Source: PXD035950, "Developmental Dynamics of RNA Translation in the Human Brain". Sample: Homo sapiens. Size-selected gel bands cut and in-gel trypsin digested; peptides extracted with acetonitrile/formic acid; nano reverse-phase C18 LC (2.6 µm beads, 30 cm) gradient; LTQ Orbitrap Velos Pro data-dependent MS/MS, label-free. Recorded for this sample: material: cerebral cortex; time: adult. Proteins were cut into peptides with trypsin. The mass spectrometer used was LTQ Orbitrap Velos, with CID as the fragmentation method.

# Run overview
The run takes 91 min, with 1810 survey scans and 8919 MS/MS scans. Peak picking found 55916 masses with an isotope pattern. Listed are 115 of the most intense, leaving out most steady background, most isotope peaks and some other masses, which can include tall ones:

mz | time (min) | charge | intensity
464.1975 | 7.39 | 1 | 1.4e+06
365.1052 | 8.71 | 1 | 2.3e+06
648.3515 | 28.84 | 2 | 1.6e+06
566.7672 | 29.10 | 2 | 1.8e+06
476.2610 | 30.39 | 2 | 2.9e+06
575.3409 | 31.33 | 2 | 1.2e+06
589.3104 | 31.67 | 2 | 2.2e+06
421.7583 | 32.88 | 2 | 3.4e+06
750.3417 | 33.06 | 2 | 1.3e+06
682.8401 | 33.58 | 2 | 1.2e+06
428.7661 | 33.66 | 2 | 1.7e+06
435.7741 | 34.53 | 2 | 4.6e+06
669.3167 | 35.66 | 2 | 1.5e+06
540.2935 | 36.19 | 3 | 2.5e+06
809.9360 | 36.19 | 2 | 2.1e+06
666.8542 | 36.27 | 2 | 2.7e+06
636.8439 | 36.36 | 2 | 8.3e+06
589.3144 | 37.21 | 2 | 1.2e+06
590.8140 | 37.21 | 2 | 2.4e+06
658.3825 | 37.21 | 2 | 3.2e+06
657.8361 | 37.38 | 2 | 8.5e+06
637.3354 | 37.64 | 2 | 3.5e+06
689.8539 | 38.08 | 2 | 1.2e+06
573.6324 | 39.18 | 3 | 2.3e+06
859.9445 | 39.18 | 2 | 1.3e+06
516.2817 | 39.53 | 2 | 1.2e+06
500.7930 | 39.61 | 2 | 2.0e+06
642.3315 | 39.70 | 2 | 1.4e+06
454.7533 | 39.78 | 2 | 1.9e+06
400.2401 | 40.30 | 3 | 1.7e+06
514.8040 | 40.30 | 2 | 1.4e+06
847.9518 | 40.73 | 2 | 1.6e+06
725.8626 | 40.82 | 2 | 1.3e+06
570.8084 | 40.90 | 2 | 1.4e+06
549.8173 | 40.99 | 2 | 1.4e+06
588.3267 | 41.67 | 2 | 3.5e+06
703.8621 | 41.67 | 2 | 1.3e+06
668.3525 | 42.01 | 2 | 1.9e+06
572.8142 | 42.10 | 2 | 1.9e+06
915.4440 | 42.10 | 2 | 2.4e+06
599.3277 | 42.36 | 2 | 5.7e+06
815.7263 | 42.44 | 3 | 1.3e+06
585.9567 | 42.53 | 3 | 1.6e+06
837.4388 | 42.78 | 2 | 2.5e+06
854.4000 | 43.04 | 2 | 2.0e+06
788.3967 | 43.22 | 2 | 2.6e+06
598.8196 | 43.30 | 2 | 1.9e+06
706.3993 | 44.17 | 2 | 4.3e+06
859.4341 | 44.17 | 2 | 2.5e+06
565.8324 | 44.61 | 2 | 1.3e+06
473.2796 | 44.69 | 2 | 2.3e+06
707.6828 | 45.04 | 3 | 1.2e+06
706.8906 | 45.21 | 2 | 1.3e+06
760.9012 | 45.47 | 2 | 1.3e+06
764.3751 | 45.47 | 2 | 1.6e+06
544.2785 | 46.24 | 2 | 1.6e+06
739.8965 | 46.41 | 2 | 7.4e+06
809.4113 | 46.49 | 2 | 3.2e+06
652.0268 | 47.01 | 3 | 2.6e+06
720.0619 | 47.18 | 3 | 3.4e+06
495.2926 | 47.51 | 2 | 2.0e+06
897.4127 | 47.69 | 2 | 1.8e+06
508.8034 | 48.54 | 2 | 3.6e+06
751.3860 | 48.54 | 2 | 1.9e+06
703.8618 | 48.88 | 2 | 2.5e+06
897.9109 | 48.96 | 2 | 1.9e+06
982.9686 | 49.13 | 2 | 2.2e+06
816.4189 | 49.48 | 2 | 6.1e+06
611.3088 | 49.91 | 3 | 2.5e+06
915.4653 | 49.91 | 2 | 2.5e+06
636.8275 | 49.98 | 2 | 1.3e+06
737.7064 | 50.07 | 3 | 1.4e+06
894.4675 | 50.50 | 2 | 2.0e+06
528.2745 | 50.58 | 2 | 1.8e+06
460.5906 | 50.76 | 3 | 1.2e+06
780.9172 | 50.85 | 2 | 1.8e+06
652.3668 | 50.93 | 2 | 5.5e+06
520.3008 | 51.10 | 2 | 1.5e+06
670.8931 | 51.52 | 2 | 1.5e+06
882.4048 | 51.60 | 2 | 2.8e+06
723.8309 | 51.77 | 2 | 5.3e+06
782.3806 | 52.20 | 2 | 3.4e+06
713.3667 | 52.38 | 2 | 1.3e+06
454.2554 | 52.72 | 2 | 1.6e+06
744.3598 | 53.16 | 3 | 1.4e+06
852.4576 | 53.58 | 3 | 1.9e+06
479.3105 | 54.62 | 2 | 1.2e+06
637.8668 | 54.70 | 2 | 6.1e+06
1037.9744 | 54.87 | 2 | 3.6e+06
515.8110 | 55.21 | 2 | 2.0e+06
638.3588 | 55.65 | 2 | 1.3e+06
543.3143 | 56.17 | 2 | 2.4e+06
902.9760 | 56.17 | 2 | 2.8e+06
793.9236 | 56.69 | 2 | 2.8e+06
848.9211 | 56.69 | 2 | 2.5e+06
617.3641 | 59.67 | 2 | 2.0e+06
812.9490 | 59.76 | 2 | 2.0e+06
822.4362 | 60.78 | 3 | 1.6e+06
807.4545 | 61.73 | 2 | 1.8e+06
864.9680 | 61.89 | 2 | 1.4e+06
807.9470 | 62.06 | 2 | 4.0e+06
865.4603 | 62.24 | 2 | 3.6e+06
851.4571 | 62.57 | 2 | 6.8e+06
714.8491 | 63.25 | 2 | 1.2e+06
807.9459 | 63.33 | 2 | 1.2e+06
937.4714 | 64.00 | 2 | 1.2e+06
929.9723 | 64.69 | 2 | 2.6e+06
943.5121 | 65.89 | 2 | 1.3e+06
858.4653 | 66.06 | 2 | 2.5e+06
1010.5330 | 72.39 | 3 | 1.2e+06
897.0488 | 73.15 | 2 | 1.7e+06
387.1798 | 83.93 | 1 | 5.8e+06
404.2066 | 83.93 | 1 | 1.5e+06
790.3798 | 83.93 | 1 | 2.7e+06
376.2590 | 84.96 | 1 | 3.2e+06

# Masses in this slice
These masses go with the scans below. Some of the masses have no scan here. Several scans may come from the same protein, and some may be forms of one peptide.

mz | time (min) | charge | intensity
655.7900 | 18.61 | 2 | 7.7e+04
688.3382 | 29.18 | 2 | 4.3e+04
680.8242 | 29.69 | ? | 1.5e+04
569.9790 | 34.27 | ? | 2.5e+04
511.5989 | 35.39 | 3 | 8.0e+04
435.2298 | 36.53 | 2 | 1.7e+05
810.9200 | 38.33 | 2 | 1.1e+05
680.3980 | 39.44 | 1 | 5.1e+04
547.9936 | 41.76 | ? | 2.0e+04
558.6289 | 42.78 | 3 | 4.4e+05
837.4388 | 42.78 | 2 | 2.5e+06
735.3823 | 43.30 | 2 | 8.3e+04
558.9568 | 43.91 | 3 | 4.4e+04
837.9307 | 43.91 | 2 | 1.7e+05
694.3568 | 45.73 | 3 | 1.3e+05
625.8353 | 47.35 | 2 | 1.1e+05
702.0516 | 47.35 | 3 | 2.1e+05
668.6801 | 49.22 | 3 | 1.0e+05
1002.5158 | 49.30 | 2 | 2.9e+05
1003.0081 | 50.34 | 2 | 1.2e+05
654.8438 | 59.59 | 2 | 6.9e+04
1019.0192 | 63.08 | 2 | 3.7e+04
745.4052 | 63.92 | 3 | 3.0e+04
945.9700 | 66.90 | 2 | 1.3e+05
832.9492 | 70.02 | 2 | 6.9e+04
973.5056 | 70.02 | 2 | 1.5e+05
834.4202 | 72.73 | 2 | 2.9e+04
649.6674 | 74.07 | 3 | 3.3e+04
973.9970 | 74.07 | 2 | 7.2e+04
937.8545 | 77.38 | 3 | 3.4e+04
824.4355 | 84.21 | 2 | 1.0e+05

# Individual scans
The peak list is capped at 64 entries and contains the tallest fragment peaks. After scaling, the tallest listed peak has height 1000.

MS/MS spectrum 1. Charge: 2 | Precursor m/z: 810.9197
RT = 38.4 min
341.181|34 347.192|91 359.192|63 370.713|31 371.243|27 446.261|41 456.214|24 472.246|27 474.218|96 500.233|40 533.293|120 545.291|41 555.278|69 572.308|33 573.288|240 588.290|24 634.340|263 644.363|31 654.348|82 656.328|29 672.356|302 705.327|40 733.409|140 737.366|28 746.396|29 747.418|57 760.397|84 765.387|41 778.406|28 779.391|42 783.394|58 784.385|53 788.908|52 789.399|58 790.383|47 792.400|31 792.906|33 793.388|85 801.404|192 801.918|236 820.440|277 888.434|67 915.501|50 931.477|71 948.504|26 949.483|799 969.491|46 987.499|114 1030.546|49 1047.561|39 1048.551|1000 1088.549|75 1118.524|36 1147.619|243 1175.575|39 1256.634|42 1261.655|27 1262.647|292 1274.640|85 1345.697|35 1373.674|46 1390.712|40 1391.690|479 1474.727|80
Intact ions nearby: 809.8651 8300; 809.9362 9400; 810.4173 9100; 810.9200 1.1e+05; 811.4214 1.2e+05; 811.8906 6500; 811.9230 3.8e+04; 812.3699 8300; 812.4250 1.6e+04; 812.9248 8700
Leading candidate: TKEN[Deamidated]VVQ[Deamidated]SVTSVAEK - 0.99
Source protein: Gamma-synuclein (SNCG, O76070)
Peak assignments: 347.192 is y3 +AEK, 446.261 is y4 +V, 533.293 is y5 +S, 634.340 is y6 +T, 733.409 is y7 +V, 820.440 is y8 +S, 949.483 is y9 +Q[Deamidated], 1048.551 is y10 +V, 1147.619 is y11 +V, 1262.647 is y12 +N[Deamidated], 1391.690 is y13 +E, 760.397 is y14^2+ +K, 359.192 is b3 +TKE, 474.218 is b4 +N[Deamidated], 573.288 is b5 +V, 672.356 is b6 +V, 801.404 is b7 +Q[Deamidated], 888.434 is b8 +S, 987.499 is b9 +V, 1088.549 is b10 +T, 1175.575 is b11 +S, 588.290 is b11^2+, 1274.640 is b12 +V, 1474.727 is b14 +AE, 931.477 is y9-H2O, 1030.546 is y10-H2O, 1373.674 is y13-H2O, 341.181 is b3-H2O, 456.214 is b4-H2O, 555.278 is b5-H2O, 654.348 is b6-H2O, 783.394 is b7-H2O, 969.491 is b9-H2O, 1256.634 is b12-H2O, 545.291 is a5, 644.363 is a6, 801.918 is precursor-H2O^2+

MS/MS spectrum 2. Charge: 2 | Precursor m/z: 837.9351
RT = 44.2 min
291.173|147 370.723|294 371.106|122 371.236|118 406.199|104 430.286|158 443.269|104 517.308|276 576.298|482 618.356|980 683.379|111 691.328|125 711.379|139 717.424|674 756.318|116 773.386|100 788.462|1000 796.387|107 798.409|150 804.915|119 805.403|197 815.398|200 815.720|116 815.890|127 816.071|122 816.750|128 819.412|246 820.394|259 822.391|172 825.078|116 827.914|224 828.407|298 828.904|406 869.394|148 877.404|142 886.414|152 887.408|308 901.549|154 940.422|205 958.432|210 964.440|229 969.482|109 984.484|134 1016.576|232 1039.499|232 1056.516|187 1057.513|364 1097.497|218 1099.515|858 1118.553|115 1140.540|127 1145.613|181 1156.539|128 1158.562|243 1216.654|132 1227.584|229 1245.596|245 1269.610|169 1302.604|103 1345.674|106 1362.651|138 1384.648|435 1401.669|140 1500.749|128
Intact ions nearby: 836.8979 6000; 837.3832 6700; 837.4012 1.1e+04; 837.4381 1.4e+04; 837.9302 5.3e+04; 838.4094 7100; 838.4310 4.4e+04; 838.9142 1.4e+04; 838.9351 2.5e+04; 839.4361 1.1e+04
Leading candidate: TVEEAEN[Deamidated]IAVTSGVVR - 0.99
Source protein: Gamma-synuclein (SNCG, O76070)
Peak assignments: 517.308 is y5, 618.356 is y6 +T, 717.424 is y7 +V, 788.462 is y8 +A, 901.549 is y9 +I, 1016.576 is y10 +N[Deamidated], 1145.613 is y11 +E, 1216.654 is y12 +A, 1345.674 is y13 +E, 887.408 is b8, 958.432 is b9 +A, 1057.513 is b10 +V, 1158.562 is b11 +T, 1245.596 is b12 +S, 1302.604 is b13 +G, 1401.669 is b14 +V, 1500.749 is b15 +V, 756.318 is b7-H2O, 869.394 is b8-H2O, 940.422 is b9-H2O, 1039.499 is b10-H2O, 1140.540 is b11-H2O, 1227.584 is b12-H2O, 1384.648 is b14-NH3

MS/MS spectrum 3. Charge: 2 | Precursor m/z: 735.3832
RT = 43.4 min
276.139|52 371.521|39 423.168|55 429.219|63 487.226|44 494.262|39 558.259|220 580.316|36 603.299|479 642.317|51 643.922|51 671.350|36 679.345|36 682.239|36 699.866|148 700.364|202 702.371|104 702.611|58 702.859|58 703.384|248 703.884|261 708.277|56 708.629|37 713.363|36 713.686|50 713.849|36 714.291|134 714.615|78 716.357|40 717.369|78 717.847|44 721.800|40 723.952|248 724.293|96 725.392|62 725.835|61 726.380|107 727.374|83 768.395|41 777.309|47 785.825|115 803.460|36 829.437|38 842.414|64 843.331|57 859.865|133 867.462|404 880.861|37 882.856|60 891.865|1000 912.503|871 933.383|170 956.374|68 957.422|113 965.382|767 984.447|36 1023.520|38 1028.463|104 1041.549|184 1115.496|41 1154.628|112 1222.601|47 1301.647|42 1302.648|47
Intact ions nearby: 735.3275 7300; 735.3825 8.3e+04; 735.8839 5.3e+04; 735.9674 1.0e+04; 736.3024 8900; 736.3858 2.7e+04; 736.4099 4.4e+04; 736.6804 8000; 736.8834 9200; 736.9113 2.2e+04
Leading candidate: APM[Oxidation]IEPLVPEETK - 0.99
Source protein: Band 4.1-like protein 3 (EPB41L3, Q9Y2J2)
Peak assignments: 603.299 is y5, 702.371 is y6 +V, 912.503 is y8 +PL, 1041.549 is y9 +E, 1154.628 is y10 +I, 699.866 is y12^2+ +PM[Oxidation], 429.219 is b4, 558.259 is b5 +E, 768.395 is b7 +PL, 867.462 is b8 +V, 1222.601 is b11 +PEE, 494.262 is b5-CH4SO, 803.460 is b8-CH4SO, 703.384 is precursor-CH4SO^2+, 726.380 is precursor-H2O^2+, 700.364 is y12^2+ isotope, 703.884 is precursor-CH4SO^2+ isotope

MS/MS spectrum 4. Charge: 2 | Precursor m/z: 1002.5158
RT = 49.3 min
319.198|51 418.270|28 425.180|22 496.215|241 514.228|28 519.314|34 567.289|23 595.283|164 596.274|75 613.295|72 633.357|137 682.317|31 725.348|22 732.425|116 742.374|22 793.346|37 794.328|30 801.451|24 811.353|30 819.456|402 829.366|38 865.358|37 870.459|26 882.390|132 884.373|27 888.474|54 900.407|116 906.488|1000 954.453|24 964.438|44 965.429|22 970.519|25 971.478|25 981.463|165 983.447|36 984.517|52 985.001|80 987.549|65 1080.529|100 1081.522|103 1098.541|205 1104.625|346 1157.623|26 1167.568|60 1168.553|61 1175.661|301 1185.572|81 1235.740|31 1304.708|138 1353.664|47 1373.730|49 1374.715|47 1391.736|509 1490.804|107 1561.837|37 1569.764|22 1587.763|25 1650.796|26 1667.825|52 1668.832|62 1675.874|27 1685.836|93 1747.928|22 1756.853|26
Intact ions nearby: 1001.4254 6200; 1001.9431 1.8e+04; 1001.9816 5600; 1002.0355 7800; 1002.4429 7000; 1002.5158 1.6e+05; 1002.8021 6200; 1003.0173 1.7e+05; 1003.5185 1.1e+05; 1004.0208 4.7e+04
Leading candidate: EQANAVSEAVVSSVNTVATK - 0.99
Source protein: Gamma-synuclein (SNCG, O76070)
Peak assignments: 319.198 is y3 +ATK, 418.270 is y4 +V, 519.314 is y5 +T, 633.357 is y6 +N, 732.425 is y7 +V, 819.456 is y8 +S, 906.488 is y9 +S, 1104.625 is y11 +VV, 1175.661 is y12 +A, 1304.708 is y13 +E, 1391.736 is y14 +S, 1490.804 is y15 +V, 1561.837 is y16 +A, 1675.874 is y17 +N, 514.228 is b5, 613.295 is b6 +V, 829.366 is b8 +SE, 900.407 is b9 +A, 1098.541 is b11 +VV, 1185.572 is b12 +S, 1685.836 is b17, 1756.853 is b18 +A, 801.451 is y8-H2O, 888.474 is y9-H2O, 987.549 is y10-H2O, 1373.730 is y14-H2O, 1374.715 is y14-NH3, 425.180 is b4-H2O, 496.215 is b5-H2O, 595.283 is b6-H2O, 682.317 is b7-H2O, 811.353 is b8-H2O, 882.390 is b9-H2O, 981.463 is b10-H2O, 1080.529 is b11-H2O, 1081.522 is b11-NH3, 1167.568 is b12-H2O, 1168.553 is b12-NH3, 1353.664 is b14-H2O, 1667.825 is b17-H2O, 1668.832 is b17-H2O isotope

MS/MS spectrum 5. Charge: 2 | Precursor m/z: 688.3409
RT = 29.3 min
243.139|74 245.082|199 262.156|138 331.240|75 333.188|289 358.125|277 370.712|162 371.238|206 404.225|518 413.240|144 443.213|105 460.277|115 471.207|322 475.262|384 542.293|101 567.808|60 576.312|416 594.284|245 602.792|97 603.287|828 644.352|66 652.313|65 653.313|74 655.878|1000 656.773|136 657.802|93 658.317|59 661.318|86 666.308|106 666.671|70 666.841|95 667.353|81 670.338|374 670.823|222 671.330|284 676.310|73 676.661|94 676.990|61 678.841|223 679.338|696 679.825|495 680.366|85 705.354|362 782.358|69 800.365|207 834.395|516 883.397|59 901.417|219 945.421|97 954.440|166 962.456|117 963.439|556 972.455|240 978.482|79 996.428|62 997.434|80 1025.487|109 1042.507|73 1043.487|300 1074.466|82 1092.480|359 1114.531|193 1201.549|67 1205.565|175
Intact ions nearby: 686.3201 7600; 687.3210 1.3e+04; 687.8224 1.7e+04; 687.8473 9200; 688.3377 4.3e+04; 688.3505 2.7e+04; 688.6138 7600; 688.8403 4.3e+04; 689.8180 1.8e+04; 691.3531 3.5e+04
Leading candidate: AVLEQ[Deamidated]EETAAASR - 0.99
Source protein: Band 4.1-like protein 3 (EPB41L3, Q9Y2J2)
Peak assignments: 333.188 is y3 +ASR, 404.225 is y4 +A, 475.262 is y5 +A, 576.312 is y6 +T, 705.354 is y7 +E, 834.395 is y8 +E, 963.439 is y9 +Q[Deamidated], 1092.480 is y10 +E, 1205.565 is y11 +L, 603.287 is y11^2+, 413.240 is b4, 671.330 is b6 +Q[Deamidated]E, 800.365 is b7 +E, 901.417 is b8 +T, 972.455 is b9 +A, 1043.487 is b10 +A, 1114.531 is b11 +A, 1201.549 is b12 +S, 945.421 is y9-H2O, 1074.466 is y10-H2O, 594.284 is y11-H2O^2+, 653.313 is b6-H2O, 782.358 is b7-H2O, 883.397 is b8-H2O, 954.440 is b9-H2O, 1025.487 is b10-H2O, 679.338 is precursor-H2O^2+, 679.825 is precursor-NH3^2+

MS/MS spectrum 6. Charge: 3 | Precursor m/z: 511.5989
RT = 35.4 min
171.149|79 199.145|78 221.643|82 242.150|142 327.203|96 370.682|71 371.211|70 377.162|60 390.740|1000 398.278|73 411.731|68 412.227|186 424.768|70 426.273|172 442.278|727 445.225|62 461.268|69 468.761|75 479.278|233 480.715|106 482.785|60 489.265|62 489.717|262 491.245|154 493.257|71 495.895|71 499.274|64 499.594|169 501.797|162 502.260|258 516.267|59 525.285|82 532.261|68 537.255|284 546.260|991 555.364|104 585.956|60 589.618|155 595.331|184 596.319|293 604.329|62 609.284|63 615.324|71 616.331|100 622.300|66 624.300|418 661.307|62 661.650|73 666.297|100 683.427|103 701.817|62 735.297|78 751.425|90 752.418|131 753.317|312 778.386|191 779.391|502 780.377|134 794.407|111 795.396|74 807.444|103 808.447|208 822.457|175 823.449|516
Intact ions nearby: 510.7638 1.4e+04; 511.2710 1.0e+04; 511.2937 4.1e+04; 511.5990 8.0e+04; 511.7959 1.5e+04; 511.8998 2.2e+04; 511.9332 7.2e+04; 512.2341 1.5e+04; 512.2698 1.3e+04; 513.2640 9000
Leading candidate: GSHGQ[Deamidated]TPSPGALPLGR - 0.65
Source protein: Synapsin-1 (SYN1, P17600), if the peptide is right
Peak assignments: 442.278 is y4, 221.643 is y4^2+, 555.364 is y5 +L, 683.427 is y7 +GA, 390.740 is y8^2+ +P, 482.785 is y10^2+ +PS, 753.317 is b8, 377.162 is b8^2+, 489.717 is b11^2+ +PGA, 546.260 is b12^2+ +L, 480.715 is b11-H2O^2+, 537.255 is b12-H2O^2+, 242.150 is GAL internal

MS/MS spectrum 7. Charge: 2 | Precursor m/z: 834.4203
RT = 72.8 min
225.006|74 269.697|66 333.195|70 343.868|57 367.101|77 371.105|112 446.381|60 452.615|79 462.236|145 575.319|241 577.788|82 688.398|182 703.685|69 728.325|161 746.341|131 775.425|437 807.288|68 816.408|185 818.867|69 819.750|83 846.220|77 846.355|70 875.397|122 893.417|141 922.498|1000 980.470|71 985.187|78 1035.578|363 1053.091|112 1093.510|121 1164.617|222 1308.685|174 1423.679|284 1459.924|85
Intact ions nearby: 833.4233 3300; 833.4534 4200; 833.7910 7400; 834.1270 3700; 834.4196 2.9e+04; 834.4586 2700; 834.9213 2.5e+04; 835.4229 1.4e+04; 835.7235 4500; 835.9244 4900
Leading candidate: LMDGSEIFSLLESAR - 0.99
Source protein: Band 4.1-like protein 3 (EPB41L3, Q9Y2J2)
Peak assignments: 333.195 is y3 +SAR, 462.236 is y4 +E, 575.319 is y5 +L, 688.398 is y6 +L, 775.425 is y7 +S, 922.498 is y8 +F, 1035.578 is y9 +I, 1164.617 is y10 +E, 1308.685 is y12 +GS, 1423.679 is y13 +D, 746.341 is b7, 893.417 is b8 +F, 1093.510 is b10 +SL, 728.325 is b7-H2O, 875.397 is b8-H2O

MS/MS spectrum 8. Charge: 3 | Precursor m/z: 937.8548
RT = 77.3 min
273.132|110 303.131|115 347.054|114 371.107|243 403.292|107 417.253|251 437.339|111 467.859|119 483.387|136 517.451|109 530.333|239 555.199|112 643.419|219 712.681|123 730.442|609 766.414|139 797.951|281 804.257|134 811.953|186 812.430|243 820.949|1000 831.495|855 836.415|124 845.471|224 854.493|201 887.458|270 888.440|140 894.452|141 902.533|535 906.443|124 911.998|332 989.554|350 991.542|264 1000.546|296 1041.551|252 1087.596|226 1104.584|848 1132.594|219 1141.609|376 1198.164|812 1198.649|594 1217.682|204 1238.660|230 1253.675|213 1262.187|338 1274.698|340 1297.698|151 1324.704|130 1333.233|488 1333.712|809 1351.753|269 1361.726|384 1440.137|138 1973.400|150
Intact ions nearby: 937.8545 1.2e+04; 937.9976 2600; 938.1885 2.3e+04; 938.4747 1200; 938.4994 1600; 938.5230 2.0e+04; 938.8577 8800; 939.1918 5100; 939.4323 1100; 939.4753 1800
Leading candidate: VKAEVQNLGGELIVSGLDSATSLIQAAK - 0.99
Source protein: Isoform 2 of Catenin alpha-2 (CTNNA2, P26232-2) (or a close relative)
Peak assignments: 417.253 is y4, 530.333 is y5 +I, 643.419 is y6 +L, 730.442 is y7 +S, 831.495 is y8 +T, 902.533 is y9 +A, 989.554 is y10 +S, 1104.584 is y11 +D, 1217.682 is y12 +L, 1274.698 is y13 +G, 1361.726 is y14 +S, 1238.660 is b12, 1351.753 is b13 +I, 797.951 is b16^2+ +VSG, 854.493 is b17^2+ +L, 911.998 is b18^2+ +D, 1041.551 is b21^2+ +SAT, 1141.609 is b23^2+ +SL, 1198.164 is b24^2+ +I, 1262.187 is b25^2+ +Q, 1297.698 is b26^2+ +A, 1333.233 is b27^2+ +A, 845.471 is b17-H2O^2+, 1132.594 is b23-H2O^2+, 1253.675 is b25-NH3^2+, 1324.704 is b27-NH3^2+

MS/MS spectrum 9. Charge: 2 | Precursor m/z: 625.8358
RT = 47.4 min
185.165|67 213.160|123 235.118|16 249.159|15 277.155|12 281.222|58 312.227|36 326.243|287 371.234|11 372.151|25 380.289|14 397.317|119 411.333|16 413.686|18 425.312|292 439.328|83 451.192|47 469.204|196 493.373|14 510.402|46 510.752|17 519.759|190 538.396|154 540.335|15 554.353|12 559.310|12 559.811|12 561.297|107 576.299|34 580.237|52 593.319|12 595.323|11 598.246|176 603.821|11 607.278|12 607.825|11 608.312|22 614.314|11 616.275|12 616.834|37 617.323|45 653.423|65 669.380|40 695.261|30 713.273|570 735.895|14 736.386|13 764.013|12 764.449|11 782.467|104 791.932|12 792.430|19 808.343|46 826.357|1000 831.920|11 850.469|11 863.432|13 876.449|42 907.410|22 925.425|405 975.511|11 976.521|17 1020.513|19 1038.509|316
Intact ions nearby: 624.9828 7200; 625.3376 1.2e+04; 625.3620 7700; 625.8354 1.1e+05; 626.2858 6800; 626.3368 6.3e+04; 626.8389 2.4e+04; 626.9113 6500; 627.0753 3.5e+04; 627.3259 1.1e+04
Leading candidate: VLLVIDEPHTD - 0.99
Source protein: Synapsin-1 (SYN1, P17600)
Peak assignments: 372.151 is y3 +HTD, 469.204 is y4 +P, 598.246 is y5 +E, 713.273 is y6 +D, 826.357 is y7 +I, 413.686 is y7^2+, 925.425 is y8 +V, 1038.509 is y9 +L, 519.759 is y9^2+, 576.299 is y10^2+ +L, 213.160 is b2 +VL, 326.243 is b3 +L, 425.312 is b4 +V, 538.396 is b5 +I, 653.423 is b6 +D, 782.467 is b7 +E, 559.310 is b10^2+ +PHT, 451.192 is y4-H2O, 580.237 is y5-H2O, 695.261 is y6-H2O, 808.343 is y7-H2O, 907.410 is y8-H2O, 510.752 is y9-H2O^2+, 764.449 is b7-H2O, 185.165 is a2, 397.317 is a4, 510.402 is a5, 616.834 is precursor-H2O^2+, 617.323 is precursor-NH3^2+, 235.118 is PH internal, 439.328 is LLVI internal, 559.811 is b10^2+ isotope

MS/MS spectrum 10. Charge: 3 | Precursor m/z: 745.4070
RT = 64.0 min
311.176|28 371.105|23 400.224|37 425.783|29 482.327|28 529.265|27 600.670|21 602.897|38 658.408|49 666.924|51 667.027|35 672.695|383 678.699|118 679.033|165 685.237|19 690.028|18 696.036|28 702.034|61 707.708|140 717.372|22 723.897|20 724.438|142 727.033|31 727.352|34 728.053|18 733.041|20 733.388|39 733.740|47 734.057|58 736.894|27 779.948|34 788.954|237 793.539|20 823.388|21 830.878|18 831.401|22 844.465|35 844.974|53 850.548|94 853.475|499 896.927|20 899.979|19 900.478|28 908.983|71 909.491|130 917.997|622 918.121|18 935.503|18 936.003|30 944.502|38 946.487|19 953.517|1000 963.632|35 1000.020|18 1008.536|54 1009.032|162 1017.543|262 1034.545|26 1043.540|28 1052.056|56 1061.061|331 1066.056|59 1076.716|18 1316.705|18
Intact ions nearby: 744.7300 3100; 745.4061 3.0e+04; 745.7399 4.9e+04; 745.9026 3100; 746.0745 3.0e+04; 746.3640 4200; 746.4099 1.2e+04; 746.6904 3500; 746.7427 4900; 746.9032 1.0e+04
Leading candidate: ISQAEEEDQQLLGHLLLVAK - 0.99
Source protein: Adenosine 5'-monophosphoramidase HINT2 (HINT2, Q9BX68)
Peak assignments: 793.539 is y7, 850.548 is y8 +G, 425.783 is y8^2+, 963.632 is y9 +L, 482.327 is y9^2+, 1076.716 is y10 +L, 602.897 is y11^2+ +Q, 666.924 is y12^2+ +Q, 724.438 is y13^2+ +D, 788.954 is y14^2+ +E, 853.475 is y15^2+ +E, 917.997 is y16^2+ +E, 953.517 is y17^2+ +A, 1017.543 is y18^2+ +Q, 678.699 is y18^3+, 1061.061 is y19^2+ +S, 707.708 is y19^3+, 400.224 is b4, 529.265 is b5 +E, 1009.032 is b18^2+, 658.408 is y12-NH3^2+, 779.948 is y14-H2O^2+, 844.465 is y15-H2O^2+, 844.974 is y15-NH3^2+, 908.983 is y16-H2O^2+, 909.491 is y16-NH3^2+, 944.502 is y17-H2O^2+, 1008.536 is y18-H2O^2+, 1052.056 is y19-H2O^2+, 1000.020 is b18-H2O^2+, 679.033 is y18^3+ isotope

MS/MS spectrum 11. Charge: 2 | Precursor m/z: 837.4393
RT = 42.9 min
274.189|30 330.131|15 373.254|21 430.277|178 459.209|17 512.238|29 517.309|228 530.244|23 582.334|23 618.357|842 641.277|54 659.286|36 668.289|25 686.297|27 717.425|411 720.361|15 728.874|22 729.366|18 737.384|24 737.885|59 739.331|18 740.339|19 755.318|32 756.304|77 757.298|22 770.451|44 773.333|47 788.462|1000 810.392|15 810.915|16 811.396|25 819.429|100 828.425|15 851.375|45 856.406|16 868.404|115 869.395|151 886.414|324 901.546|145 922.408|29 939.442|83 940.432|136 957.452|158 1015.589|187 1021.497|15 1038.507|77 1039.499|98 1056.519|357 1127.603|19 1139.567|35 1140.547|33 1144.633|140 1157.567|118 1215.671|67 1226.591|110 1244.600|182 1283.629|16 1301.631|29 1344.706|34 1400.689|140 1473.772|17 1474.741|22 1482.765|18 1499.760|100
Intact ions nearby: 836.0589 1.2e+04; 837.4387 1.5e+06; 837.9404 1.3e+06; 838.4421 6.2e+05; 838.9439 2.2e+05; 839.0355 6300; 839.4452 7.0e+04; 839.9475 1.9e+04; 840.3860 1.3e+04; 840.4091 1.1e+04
Against scan 2, this peptide measures about 0.99 Da lighter. Recurring here: scan 2's y5, y6, y7, y8 and y9. Shifted by that mass: scan 2's b8 to 886.414, b9 to 957.452, b10 to 1056.519, b11 to 1157.567, b12 to 1244.600.
Leading candidate: TVEEAENIAVTSGVVR - 0.99
Source protein: Gamma-synuclein (SNCG, O76070)
Peak assignments: 274.189 is y2 +VR, 373.254 is y3 +V, 430.277 is y4 +G, 517.309 is y5 +S, 618.357 is y6 +T, 717.425 is y7 +V, 788.462 is y8 +A, 901.546 is y9 +I, 1015.589 is y10 +N, 1144.633 is y11 +E, 1215.671 is y12 +A, 1344.706 is y13 +E, 737.384 is y14^2+ +E, 459.209 is b4, 530.244 is b5 +A, 659.286 is b6 +E, 773.333 is b7 +N, 886.414 is b8 +I, 957.452 is b9 +A, 1056.519 is b10 +V, 1157.567 is b11 +T, 1244.600 is b12 +S, 1301.631 is b13 +G, 1400.689 is b14 +V, 1499.760 is b15 +V, 770.451 is y8-H2O, 1127.603 is y11-NH3, 728.874 is y14-NH3^2+, 512.238 is b5-H2O, 641.277 is b6-H2O, 755.318 is b7-H2O, 756.304 is b7-NH3, 868.404 is b8-H2O, 869.395 is b8-NH3, 939.442 is b9-H2O, 940.432 is b9-NH3, 1038.507 is b10-H2O, 1039.499 is b10-NH3, 1139.567 is b11-H2O, 1140.547 is b11-NH3, 1226.591 is b12-H2O, 330.131 is EEA internal

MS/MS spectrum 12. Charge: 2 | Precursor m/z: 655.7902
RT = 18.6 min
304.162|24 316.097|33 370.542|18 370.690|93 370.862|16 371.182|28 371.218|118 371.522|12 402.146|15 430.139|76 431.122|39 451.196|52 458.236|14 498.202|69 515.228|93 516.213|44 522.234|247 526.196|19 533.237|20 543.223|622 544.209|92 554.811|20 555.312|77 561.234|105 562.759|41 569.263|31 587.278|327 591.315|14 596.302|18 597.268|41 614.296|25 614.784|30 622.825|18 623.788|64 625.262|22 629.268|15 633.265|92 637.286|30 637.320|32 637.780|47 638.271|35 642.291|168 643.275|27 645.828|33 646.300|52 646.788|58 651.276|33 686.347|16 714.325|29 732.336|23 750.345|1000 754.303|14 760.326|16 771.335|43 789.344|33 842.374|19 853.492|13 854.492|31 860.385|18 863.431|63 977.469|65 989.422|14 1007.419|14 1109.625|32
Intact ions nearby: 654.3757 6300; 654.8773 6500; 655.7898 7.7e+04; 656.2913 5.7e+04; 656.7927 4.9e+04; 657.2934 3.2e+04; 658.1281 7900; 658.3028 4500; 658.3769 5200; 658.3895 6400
Leading candidate: EGM[Oxidation]NIVEAM[Oxidation]ER - 0.99
Source protein: Peptidyl-prolyl cis-trans isomerase A (PPIA, P62937)
Peak assignments: 304.162 is y2 +ER, 451.196 is y3 +M[Oxidation], 522.234 is y4 +A, 651.276 is y5 +E, 750.345 is y6 +V, 863.431 is y7 +I, 977.469 is y8 +N, 562.759 is y9^2+ +M[Oxidation], 561.234 is b5, 789.344 is b7 +VE, 860.385 is b8 +A, 1007.419 is b9 +M[Oxidation], 458.236 is y4-CH4SO, 587.278 is y5-CH4SO, 633.265 is y5-H2O, 686.347 is y6-CH4SO, 732.336 is y6-H2O, 316.097 is b3-H2O, 430.139 is b4-H2O, 431.122 is b4-NH3, 543.223 is b5-H2O, 544.209 is b5-NH3, 596.302 is b6-CH4SO, 642.291 is b6-H2O, 643.275 is b6-NH3, 771.335 is b7-H2O, 842.374 is b8-H2O, 533.237 is a5, 623.788 is precursor-CH4SO^2+, 646.788 is precursor-H2O^2+

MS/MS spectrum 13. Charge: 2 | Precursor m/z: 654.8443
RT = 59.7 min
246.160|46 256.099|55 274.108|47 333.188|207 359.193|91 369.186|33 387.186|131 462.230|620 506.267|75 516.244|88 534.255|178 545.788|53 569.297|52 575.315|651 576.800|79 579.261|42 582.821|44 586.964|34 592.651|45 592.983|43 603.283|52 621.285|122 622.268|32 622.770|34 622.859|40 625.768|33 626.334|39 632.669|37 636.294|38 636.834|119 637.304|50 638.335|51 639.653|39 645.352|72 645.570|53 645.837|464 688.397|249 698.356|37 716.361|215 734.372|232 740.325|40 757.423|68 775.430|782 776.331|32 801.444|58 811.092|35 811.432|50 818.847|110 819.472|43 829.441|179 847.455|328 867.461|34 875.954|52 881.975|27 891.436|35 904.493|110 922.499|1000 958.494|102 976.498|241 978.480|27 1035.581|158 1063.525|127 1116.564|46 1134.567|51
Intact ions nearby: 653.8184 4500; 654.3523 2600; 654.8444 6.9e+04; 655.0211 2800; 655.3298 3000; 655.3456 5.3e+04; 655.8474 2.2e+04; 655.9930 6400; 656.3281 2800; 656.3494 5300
Compared with scan 7, this peptide measures about 359.15 Da lighter. Shared peaks include that scan's y3, y4, y5, y6, y7, y8 and y9. Moved by the same mass: scan 7's b7 to 387.186 (b4 here), b8 to 534.255 (b5 here), b10 to 734.372 (b7 here).
Leading candidate: GSEIFSLLESAR - 0.99
Source protein: Band 4.1-like protein 3 (EPB41L3, Q9Y2J2)
Peak assignments: 333.188 is y3 +SAR, 462.230 is y4 +E, 575.315 is y5 +L, 688.397 is y6 +L, 775.430 is y7 +S, 922.499 is y8 +F, 1035.581 is y9 +I, 582.821 is y10^2+ +E, 626.334 is y11^2+ +S, 387.186 is b4, 534.255 is b5 +F, 621.285 is b6 +S, 734.372 is b7 +L, 847.455 is b8 +L, 976.498 is b9 +E, 1063.525 is b10 +S, 1134.567 is b11 +A, 757.423 is y7-H2O, 904.493 is y8-H2O, 516.244 is b5-H2O, 603.283 is b6-H2O, 716.361 is b7-H2O, 829.441 is b8-H2O, 958.494 is b9-H2O, 1116.564 is b11-H2O, 359.193 is a4, 645.837 is precursor-H2O^2+

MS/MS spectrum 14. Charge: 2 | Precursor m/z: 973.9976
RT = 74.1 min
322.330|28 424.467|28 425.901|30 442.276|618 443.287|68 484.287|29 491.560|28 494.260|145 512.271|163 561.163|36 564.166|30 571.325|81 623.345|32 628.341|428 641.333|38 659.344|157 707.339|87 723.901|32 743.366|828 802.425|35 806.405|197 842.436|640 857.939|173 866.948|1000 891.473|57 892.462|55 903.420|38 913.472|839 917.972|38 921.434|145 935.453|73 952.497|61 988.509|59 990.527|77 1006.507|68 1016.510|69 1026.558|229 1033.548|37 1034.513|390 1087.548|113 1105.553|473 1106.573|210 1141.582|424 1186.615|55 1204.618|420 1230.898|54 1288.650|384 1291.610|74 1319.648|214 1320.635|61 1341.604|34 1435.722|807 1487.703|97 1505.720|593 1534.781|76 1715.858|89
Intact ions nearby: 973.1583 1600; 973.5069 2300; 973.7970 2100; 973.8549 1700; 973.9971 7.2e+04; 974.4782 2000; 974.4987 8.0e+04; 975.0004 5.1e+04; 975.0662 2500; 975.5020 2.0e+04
Leading candidate: VN[Deamidated]PTVFFDIAVDGEPLGR - 0.98
Source protein: Peptidyl-prolyl cis-trans isomerase A (PPIA, P62937)
Peak assignments: 442.276 is y4, 571.325 is y5 +E, 628.341 is y6 +G, 743.366 is y7 +D, 842.436 is y8 +V, 913.472 is y9 +A, 1026.558 is y10 +I, 1141.582 is y11 +D, 1288.650 is y12 +F, 1435.722 is y13 +F, 1534.781 is y14 +V, 866.948 is y16^2+ +PT, 512.271 is b5, 659.344 is b6 +F, 806.405 is b7 +F, 921.434 is b8 +D, 1034.513 is b9 +I, 1105.553 is b10 +A, 1204.618 is b11 +V, 1319.648 is b12 +D, 1505.720 is b14 +GE, 1715.858 is b16 +PL, 857.939 is y16-H2O^2+, 494.260 is b5-H2O, 641.333 is b6-H2O, 903.420 is b8-H2O, 1016.510 is b9-H2O, 1087.548 is b10-H2O, 1186.615 is b11-H2O, 1487.703 is b14-H2O, 707.339 is PTVFFD internal

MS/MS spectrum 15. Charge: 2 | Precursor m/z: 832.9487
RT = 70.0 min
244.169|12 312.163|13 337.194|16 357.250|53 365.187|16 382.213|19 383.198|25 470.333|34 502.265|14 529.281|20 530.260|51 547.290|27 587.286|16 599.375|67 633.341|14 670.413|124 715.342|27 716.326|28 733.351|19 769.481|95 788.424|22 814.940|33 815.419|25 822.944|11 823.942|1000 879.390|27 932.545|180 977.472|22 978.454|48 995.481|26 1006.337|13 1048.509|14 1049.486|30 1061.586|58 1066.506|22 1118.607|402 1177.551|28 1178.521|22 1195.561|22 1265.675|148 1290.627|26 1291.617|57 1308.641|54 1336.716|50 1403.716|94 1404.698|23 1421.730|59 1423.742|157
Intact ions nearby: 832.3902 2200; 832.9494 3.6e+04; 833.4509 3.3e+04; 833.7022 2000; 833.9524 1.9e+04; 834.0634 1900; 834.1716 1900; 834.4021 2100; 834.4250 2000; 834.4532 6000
Leading candidate: QLSAFGEYVAEILPK - 0.99
Source protein: NADH dehydrogenase [ubiquinone] iron-sulfur protein 3, mitochondrial (NDUFS3, O75489)
Peak assignments: 357.250 is y3 +LPK, 470.333 is y4 +I, 599.375 is y5 +E, 670.413 is y6 +A, 769.481 is y7 +V, 932.545 is y8 +Y, 1061.586 is y9 +E, 1118.607 is y10 +G, 1265.675 is y11 +F, 633.341 is y11^2+, 1336.716 is y12 +A, 1423.742 is y13 +S, 547.290 is b5, 733.351 is b7 +GE, 995.481 is b9 +YV, 1195.561 is b11 +AE, 1308.641 is b12 +I, 1421.730 is b13 +L, 529.281 is b5-H2O, 530.260 is b5-NH3, 587.286 is b6-NH3, 715.342 is b7-H2O, 716.326 is b7-NH3, 879.390 is b8-NH3, 977.472 is b9-H2O, 978.454 is b9-NH3, 1048.509 is b10-H2O, 1049.486 is b10-NH3, 1177.551 is b11-H2O, 1290.627 is b12-H2O, 1291.617 is b12-NH3, 1403.716 is b13-H2O, 1404.698 is b13-NH3, 823.942 is precursor-H2O^2+

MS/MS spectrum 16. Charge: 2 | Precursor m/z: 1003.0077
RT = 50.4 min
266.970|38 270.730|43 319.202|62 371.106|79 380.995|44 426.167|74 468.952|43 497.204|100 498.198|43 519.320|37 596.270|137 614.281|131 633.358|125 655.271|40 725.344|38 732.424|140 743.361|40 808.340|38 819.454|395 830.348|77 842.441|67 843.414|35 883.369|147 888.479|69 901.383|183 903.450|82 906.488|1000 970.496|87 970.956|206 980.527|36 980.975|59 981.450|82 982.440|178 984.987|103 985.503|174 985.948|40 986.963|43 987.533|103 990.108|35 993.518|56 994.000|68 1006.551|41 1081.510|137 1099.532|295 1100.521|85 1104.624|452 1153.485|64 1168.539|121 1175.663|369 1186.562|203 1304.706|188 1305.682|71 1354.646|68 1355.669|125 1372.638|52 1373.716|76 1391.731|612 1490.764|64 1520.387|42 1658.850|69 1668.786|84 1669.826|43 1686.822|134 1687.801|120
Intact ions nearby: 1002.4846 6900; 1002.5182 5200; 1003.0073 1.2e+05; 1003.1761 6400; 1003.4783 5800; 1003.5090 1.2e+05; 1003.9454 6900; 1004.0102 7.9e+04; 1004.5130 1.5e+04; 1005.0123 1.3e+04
Compared with scan 4, this peptide measures about 0.98 Da heavier. Shared peaks include scan 4's y6, y7, y8, y9, y11, y12, y13 and y14. Moved by the same mass: scan 4's b6 to 614.281, b8 to 830.348, b9 to 901.383, b11 to 1099.532, b12 to 1186.562.
Leading candidate: EQ[Deamidated]ANAVSEAVVSSVNTVATK - 0.55 or EQAN[Deamidated]AVSEAVVSSVNTVATK - 0.45
Source protein: Gamma-synuclein (SNCG, O76070)
Peak assignments (top candidate): 319.202 is y3 +ATK, 519.320 is y5 +TV, 633.358 is y6 +N, 732.424 is y7 +V, 819.454 is y8 +S, 906.488 is y9 +S, 1104.624 is y11 +VV, 1175.663 is y12 +A, 1304.706 is y13 +E, 1391.731 is y14 +S, 614.281 is b6, 830.348 is b8 +SE, 901.383 is b9 +A, 1099.532 is b11 +VV, 1186.562 is b12 +S, 1372.638 is b14 +SV, 1686.822 is b17 +NTV, 888.479 is y9-H2O, 987.533 is y10-H2O, 1373.716 is y14-H2O, 1658.850 is y17-NH3, 426.167 is b4-H2O, 497.204 is b5-H2O, 596.270 is b6-H2O, 883.369 is b9-H2O, 982.440 is b10-H2O, 1081.510 is b11-H2O, 1168.539 is b12-H2O, 1354.646 is b14-H2O, 1668.786 is b17-H2O, 994.000 is precursor-H2O^2+

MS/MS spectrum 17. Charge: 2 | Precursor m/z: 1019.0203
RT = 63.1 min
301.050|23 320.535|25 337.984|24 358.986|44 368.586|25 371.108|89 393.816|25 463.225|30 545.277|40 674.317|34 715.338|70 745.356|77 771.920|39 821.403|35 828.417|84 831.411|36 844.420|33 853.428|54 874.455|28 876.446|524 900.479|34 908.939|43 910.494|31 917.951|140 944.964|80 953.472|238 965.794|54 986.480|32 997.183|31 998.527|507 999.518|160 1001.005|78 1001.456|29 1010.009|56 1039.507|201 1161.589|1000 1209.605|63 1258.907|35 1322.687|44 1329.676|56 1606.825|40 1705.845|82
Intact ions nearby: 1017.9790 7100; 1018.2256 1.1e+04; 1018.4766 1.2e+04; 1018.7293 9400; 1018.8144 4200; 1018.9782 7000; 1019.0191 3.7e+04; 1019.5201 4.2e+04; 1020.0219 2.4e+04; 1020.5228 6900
Leading candidate: GRLDSGQ[Deamidated]LGLYPANYVEAI - 0.80
Source protein: Protein kinase C and casein kinase substrate in neurons protein 1 (PACSIN1, Q9BY11), if the peptide is right
Peak assignments: 876.446 is y8, 1039.507 is y9 +Y, 1209.605 is y11 +GL, 1322.687 is y12 +L, 715.338 is b7, 828.417 is b8 +L, 998.527 is b10 +GL, 1161.589 is b11 +Y, 1329.676 is b13 +PA, 1705.845 is b16 +NYV, 853.428 is b16^2+, 917.951 is b17^2+ +E, 953.472 is b18^2+ +A, 844.420 is b16-H2O^2+, 908.939 is b17-H2O^2+, 944.964 is b18-NH3^2+, 1010.009 is precursor-H2O^2+, 674.317 is PANYVE internal

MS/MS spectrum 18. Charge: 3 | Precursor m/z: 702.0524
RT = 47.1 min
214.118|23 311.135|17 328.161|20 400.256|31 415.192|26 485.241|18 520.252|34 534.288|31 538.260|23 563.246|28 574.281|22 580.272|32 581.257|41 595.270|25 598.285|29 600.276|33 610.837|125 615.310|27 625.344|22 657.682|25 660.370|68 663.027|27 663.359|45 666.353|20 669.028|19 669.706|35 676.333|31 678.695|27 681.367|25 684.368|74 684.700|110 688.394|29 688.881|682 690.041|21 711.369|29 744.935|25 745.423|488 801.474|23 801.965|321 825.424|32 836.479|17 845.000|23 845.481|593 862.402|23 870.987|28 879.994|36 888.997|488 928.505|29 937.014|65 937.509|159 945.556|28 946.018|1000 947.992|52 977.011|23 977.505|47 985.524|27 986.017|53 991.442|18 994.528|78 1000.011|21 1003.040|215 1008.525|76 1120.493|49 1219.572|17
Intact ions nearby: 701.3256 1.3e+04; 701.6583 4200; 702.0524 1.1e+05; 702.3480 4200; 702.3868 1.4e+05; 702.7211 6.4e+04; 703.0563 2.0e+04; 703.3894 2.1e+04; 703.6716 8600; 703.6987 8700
Leading candidate: VNNSSLIGVGYTQ[Deamidated]TLRPGVK - 0.90
Source protein: Non-selective voltage-gated ion channel VDAC2 (VDAC2, P45880)
Peak assignments: 400.256 is y4, 610.837 is y11^2+, 660.370 is y12^2+ +V, 688.881 is y13^2+ +G, 745.423 is y14^2+ +I, 801.965 is y15^2+ +L, 845.481 is y16^2+ +S, 888.997 is y17^2+ +S, 946.018 is y18^2+ +N, 1003.040 is y19^2+ +N, 669.028 is y19^3+, 214.118 is b2 +VN, 328.161 is b3 +N, 415.192 is b4 +S, 615.310 is b6 +SL, 836.479 is y16-H2O^2+, 879.994 is y17-H2O^2+, 937.014 is y18-H2O^2+, 937.509 is y18-NH3^2+, 994.528 is y19-NH3^2+, 311.135 is b3-NH3, 598.285 is b6-NH3, 711.369 is b7-NH3

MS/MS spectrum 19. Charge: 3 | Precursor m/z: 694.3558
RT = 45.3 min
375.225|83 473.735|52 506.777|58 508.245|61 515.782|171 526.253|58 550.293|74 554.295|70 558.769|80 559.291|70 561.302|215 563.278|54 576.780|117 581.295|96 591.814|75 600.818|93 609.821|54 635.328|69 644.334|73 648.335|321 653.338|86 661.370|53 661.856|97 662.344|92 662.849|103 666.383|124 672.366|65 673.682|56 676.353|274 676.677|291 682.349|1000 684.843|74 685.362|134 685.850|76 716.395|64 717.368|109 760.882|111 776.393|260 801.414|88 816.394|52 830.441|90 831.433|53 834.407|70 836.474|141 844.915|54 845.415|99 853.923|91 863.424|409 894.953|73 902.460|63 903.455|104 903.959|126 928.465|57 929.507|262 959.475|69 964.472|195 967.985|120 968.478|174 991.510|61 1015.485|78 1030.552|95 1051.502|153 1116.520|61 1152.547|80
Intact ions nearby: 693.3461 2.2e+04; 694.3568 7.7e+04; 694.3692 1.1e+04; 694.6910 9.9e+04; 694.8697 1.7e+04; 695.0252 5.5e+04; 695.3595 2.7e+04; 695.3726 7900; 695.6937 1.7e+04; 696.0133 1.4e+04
Leading candidate: KPTEFIGGVTSTSQSWVQ[Deamidated]K - 0.98
Source protein: Band 4.1-like protein 3 (EPB41L3, Q9Y2J2)
Peak assignments: 375.225 is y3 +VQ[Deamidated]K, 561.302 is y4 +W, 648.335 is y5 +S, 776.393 is y6 +Q, 863.424 is y7 +S, 964.472 is y8 +T, 1051.502 is y9 +S, 526.253 is y9^2+, 1152.547 is y10 +T, 576.780 is y10^2+, 928.465 is y17^2+, 716.395 is b6, 830.441 is b8 +GG, 929.507 is b9 +V, 1030.552 is b10 +T, 515.782 is b10^2+, 559.291 is b11^2+ +S, 609.821 is b12^2+ +T, 653.338 is b13^2+ +S, 717.368 is b14^2+ +Q, 760.882 is b15^2+ +S, 853.923 is b16^2+ +W, 903.455 is b17^2+ +V, 967.985 is b18^2+ +Q[Deamidated], 845.415 is y7-H2O, 473.735 is y8-H2O^2+, 968.478 is y18-NH3^2+, 506.777 is b10-H2O^2+, 550.293 is b11-H2O^2+, 600.818 is b12-H2O^2+, 644.334 is b13-H2O^2+, 844.915 is b16-H2O^2+, 903.959 is b17^2+ isotope

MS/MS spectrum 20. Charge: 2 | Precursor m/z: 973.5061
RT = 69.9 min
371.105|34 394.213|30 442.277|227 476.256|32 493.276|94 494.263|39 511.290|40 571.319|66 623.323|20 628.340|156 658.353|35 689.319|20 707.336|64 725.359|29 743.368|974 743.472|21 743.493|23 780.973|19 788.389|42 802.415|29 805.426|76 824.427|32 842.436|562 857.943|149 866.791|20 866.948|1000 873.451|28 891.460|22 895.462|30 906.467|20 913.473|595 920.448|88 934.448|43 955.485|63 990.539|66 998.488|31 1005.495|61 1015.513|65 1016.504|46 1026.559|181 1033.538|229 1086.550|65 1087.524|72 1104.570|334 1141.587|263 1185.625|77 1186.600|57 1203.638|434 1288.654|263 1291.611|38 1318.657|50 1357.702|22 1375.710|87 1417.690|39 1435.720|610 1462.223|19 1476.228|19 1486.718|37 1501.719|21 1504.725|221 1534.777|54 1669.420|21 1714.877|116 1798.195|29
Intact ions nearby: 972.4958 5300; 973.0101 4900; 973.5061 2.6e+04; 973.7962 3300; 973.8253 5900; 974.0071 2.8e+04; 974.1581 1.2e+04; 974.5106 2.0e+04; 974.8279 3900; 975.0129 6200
Compared with scan 14, the neutral mass is about 0.98 Da lighter. The peaks in common include that scan's y8, y9, y10, y11, y12, y13, y14 and y16^2+. Shifted by that mass: scan 14's b5 to 511.290, b6 to 658.353, b7 to 805.426, b8 to 920.448, b9 to 1033.538.
Leading candidate: VNPTVFFDIAVDGEPLGR - 0.99
Source protein: Peptidyl-prolyl cis-trans isomerase A (PPIA, P62937)
Peak assignments: 442.277 is y4, 571.319 is y5 +E, 628.340 is y6 +G, 743.368 is y7 +D, 842.436 is y8 +V, 913.473 is y9 +A, 1026.559 is y10 +I, 1141.587 is y11 +D, 1288.654 is y12 +F, 1435.720 is y13 +F, 1534.777 is y14 +V, 866.948 is y16^2+ +PT, 511.290 is b5, 658.353 is b6 +F, 805.426 is b7 +F, 920.448 is b8 +D, 1033.538 is b9 +I, 1104.570 is b10 +A, 1203.638 is b11 +V, 1318.657 is b12 +D, 1504.725 is b14 +GE, 1714.877 is b16 +PL, 725.359 is y7-H2O, 824.427 is y8-H2O, 895.462 is y9-H2O, 857.943 is y16-H2O^2+, 394.213 is b4-H2O, 493.276 is b5-H2O, 494.263 is b5-NH3, 788.389 is b7-NH3, 1015.513 is b9-H2O, 1016.504 is b9-NH3, 1086.550 is b10-H2O, 1185.625 is b11-H2O, 1186.600 is b11-NH3, 1486.718 is b14-H2O, 707.336 is PTVFFD internal

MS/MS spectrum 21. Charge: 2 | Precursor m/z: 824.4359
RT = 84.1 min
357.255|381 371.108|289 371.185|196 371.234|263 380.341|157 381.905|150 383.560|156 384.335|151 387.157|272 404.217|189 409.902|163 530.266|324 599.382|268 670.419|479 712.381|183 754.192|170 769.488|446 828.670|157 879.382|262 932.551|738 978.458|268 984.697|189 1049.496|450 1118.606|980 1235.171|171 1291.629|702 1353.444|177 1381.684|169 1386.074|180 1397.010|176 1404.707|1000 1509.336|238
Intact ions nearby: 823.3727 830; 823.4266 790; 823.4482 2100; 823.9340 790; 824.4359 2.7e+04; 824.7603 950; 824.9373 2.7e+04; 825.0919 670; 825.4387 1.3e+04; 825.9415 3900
Relative to scan 15, the neutral mass is about 17.03 Da lighter. Recurring here: scan 15's y3, y5, y6, y7, y8 and y10. Shifted by that mass: that scan's b5 to 530.266, b9 to 978.458, b12 to 1291.629, b13 to 1404.707.
Leading candidate: [Gln->pyro-Glu]-QLSAFGEYVAEILPK - 0.99
Source protein: NADH dehydrogenase [ubiquinone] iron-sulfur protein 3, mitochondrial (NDUFS3, O75489)
Peak assignments: 357.255 is y3 +LPK, 599.382 is y5 +EI, 670.419 is y6 +A, 769.488 is y7 +V, 932.551 is y8 +Y, 1118.606 is y10 +GE, 712.381 is y13^2+ +SAF, 530.266 is b5, 879.382 is b8 +GEY, 978.458 is b9 +V, 1049.496 is b10 +A, 1291.629 is b12 +EI, 1404.707 is b13 +L

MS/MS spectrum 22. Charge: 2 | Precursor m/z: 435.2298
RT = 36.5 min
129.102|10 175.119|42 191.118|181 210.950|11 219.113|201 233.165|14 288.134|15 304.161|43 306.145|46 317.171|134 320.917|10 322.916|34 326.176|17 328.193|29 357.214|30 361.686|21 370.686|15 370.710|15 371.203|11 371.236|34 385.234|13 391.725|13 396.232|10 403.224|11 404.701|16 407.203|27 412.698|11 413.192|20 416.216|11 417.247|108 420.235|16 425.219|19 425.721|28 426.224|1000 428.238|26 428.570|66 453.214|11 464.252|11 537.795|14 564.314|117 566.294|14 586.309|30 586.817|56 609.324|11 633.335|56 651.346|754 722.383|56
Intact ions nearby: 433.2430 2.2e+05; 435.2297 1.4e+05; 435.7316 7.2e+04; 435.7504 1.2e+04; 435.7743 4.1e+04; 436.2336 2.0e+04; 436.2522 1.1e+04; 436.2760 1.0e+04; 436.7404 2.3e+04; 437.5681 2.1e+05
Leading candidate: FASFIER - 0.99
Source protein: Neurofilament light polypeptide (NEFL, P07196)
Peak assignments: 175.119 is y1 +R, 304.161 is y2 +E, 417.247 is y3 +I, 564.314 is y4 +F, 651.346 is y5 +S, 326.176 is y5^2+, 722.383 is y6 +A, 219.113 is b2 +FA, 306.145 is b3 +S, 453.214 is b4 +F, 566.294 is b5 +I, 633.335 is y5-H2O, 317.171 is y5-H2O^2+, 288.134 is b3-H2O, 191.118 is a2, 425.219 is a4, 426.224 is precursor-H2O^2+

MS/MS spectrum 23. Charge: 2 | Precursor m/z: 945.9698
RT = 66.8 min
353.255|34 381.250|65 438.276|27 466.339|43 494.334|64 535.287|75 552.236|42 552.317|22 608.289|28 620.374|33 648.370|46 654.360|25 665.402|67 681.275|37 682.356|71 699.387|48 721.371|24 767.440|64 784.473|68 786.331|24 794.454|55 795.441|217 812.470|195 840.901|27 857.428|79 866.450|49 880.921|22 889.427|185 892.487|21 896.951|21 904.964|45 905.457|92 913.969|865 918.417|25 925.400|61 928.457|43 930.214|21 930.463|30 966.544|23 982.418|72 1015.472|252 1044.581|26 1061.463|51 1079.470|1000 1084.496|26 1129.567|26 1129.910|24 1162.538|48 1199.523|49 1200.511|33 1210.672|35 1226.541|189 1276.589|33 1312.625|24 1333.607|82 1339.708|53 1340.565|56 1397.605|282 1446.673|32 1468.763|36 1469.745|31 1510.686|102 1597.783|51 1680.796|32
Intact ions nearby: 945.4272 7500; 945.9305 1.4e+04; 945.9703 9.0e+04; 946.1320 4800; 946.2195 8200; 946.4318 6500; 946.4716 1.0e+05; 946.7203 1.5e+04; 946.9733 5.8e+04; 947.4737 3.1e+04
Leading candidate: LPGLLGNFPGPFEEEM[Oxidation]K - 0.99
Source protein: Acid ceramidase (ASAH1, Q13510)
Peak assignments: 552.236 is y4, 681.275 is y5 +E, 925.400 is y7 +PF, 982.418 is y8 +G, 1079.470 is y9 +P, 1226.541 is y10 +F, 1397.605 is y12 +GN, 1510.686 is y13 +L, 1680.796 is y15 +GL, 840.901 is y15^2+, 889.427 is y16^2+ +P, 381.250 is b4, 494.334 is b5 +L, 665.402 is b7 +GN, 812.470 is b8 +F, 966.544 is b10 +PG, 1210.672 is b12 +PF, 1339.708 is b13 +E, 1468.763 is b14 +E, 1597.783 is b15 +E, 918.417 is y8-CH4SO, 1015.472 is y9-CH4SO, 1061.463 is y9-H2O, 1162.538 is y10-CH4SO, 1276.589 is y11-CH4SO, 1333.607 is y12-CH4SO, 857.428 is y16-CH4SO^2+, 880.921 is y16-NH3^2+, 648.370 is b7-NH3, 794.454 is b8-H2O, 795.441 is b8-NH3, 892.487 is b9-NH3, 353.255 is a4, 466.339 is a5, 784.473 is a8, 913.969 is precursor-CH4SO^2+, 552.317 is PGLLGN internal

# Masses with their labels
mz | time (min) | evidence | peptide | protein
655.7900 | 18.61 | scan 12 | EGM[Oxidation]NIVEAM[Oxidation]ER | PPIA
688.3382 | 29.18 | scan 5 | AVLEQ[Deamidated]EETAAASR | EPB41L3
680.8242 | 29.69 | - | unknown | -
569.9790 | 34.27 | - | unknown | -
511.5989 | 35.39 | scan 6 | GSHGQ[Deamidated]TPSPGALPLGR (uncertain) | SYN1, if the peptide is right
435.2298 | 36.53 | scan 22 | FASFIER | NEFL
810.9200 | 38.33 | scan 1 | TKEN[Deamidated]VVQ[Deamidated]SVTSVAEK | SNCG
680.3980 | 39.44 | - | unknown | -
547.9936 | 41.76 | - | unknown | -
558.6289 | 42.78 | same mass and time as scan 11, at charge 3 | TVEEAENIAVTSGVVR | SNCG
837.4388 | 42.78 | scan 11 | TVEEAENIAVTSGVVR | SNCG
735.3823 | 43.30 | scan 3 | APM[Oxidation]IEPLVPEETK | EPB41L3
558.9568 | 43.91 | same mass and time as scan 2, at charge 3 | TVEEAEN[Deamidated]IAVTSGVVR | SNCG
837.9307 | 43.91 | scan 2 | TVEEAEN[Deamidated]IAVTSGVVR | SNCG
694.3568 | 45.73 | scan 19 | KPTEFIGGVTSTSQSWVQ[Deamidated]K | EPB41L3
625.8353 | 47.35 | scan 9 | VLLVIDEPHTD | SYN1
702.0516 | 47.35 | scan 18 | VNNSSLIGVGYTQ[Deamidated]TLRPGVK | VDAC2
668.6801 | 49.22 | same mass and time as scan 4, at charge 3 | EQANAVSEAVVSSVNTVATK | SNCG
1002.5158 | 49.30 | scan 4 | EQANAVSEAVVSSVNTVATK | SNCG
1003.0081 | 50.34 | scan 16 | EQ[Deamidated]ANAVSEAVVSSVNTVATK (site uncertain) | SNCG
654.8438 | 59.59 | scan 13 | GSEIFSLLESAR | EPB41L3
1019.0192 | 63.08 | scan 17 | GRLDSGQ[Deamidated]LGLYPANYVEAI (uncertain) | PACSIN1, if the peptide is right
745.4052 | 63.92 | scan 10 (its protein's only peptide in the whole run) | ISQAEEEDQQLLGHLLLVAK | HINT2 (rests on one peptide)
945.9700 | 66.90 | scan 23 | LPGLLGNFPGPFEEEM[Oxidation]K | ASAH1
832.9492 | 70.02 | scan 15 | QLSAFGEYVAEILPK | NDUFS3
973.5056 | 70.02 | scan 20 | VNPTVFFDIAVDGEPLGR | PPIA
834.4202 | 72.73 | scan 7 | LMDGSEIFSLLESAR | EPB41L3
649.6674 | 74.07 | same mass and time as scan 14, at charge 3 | VN[Deamidated]PTVFFDIAVDGEPLGR | PPIA
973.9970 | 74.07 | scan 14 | VN[Deamidated]PTVFFDIAVDGEPLGR | PPIA
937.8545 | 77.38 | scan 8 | VKAEVQNLGGELIVSGLDSATSLIQAAK | CTNNA2 (or a close relative)
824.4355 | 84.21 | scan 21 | [Gln->pyro-Glu]-QLSAFGEYVAEILPK | NDUFS3

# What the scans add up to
- Scans 1, 2, 4, 11 and 16: 3 peptides of Gamma-synuclein (SNCG, O76070). These scans cover residues 44-58 and 61-96 of its 127 residues.
- Scans 3, 5, 7, 13 and 19: 5 peptides of Band 4.1-like protein 3 (EPB41L3, Q9Y2J2). These scans cover residues 773-785, 792-825 and 912-924 of its 1087 residues.
- Scans 12, 14 and 20: 2 peptides of Peptidyl-prolyl cis-trans isomerase A (PPIA, P62937). These scans cover residues 2-19 and 134-144 of its 165 residues.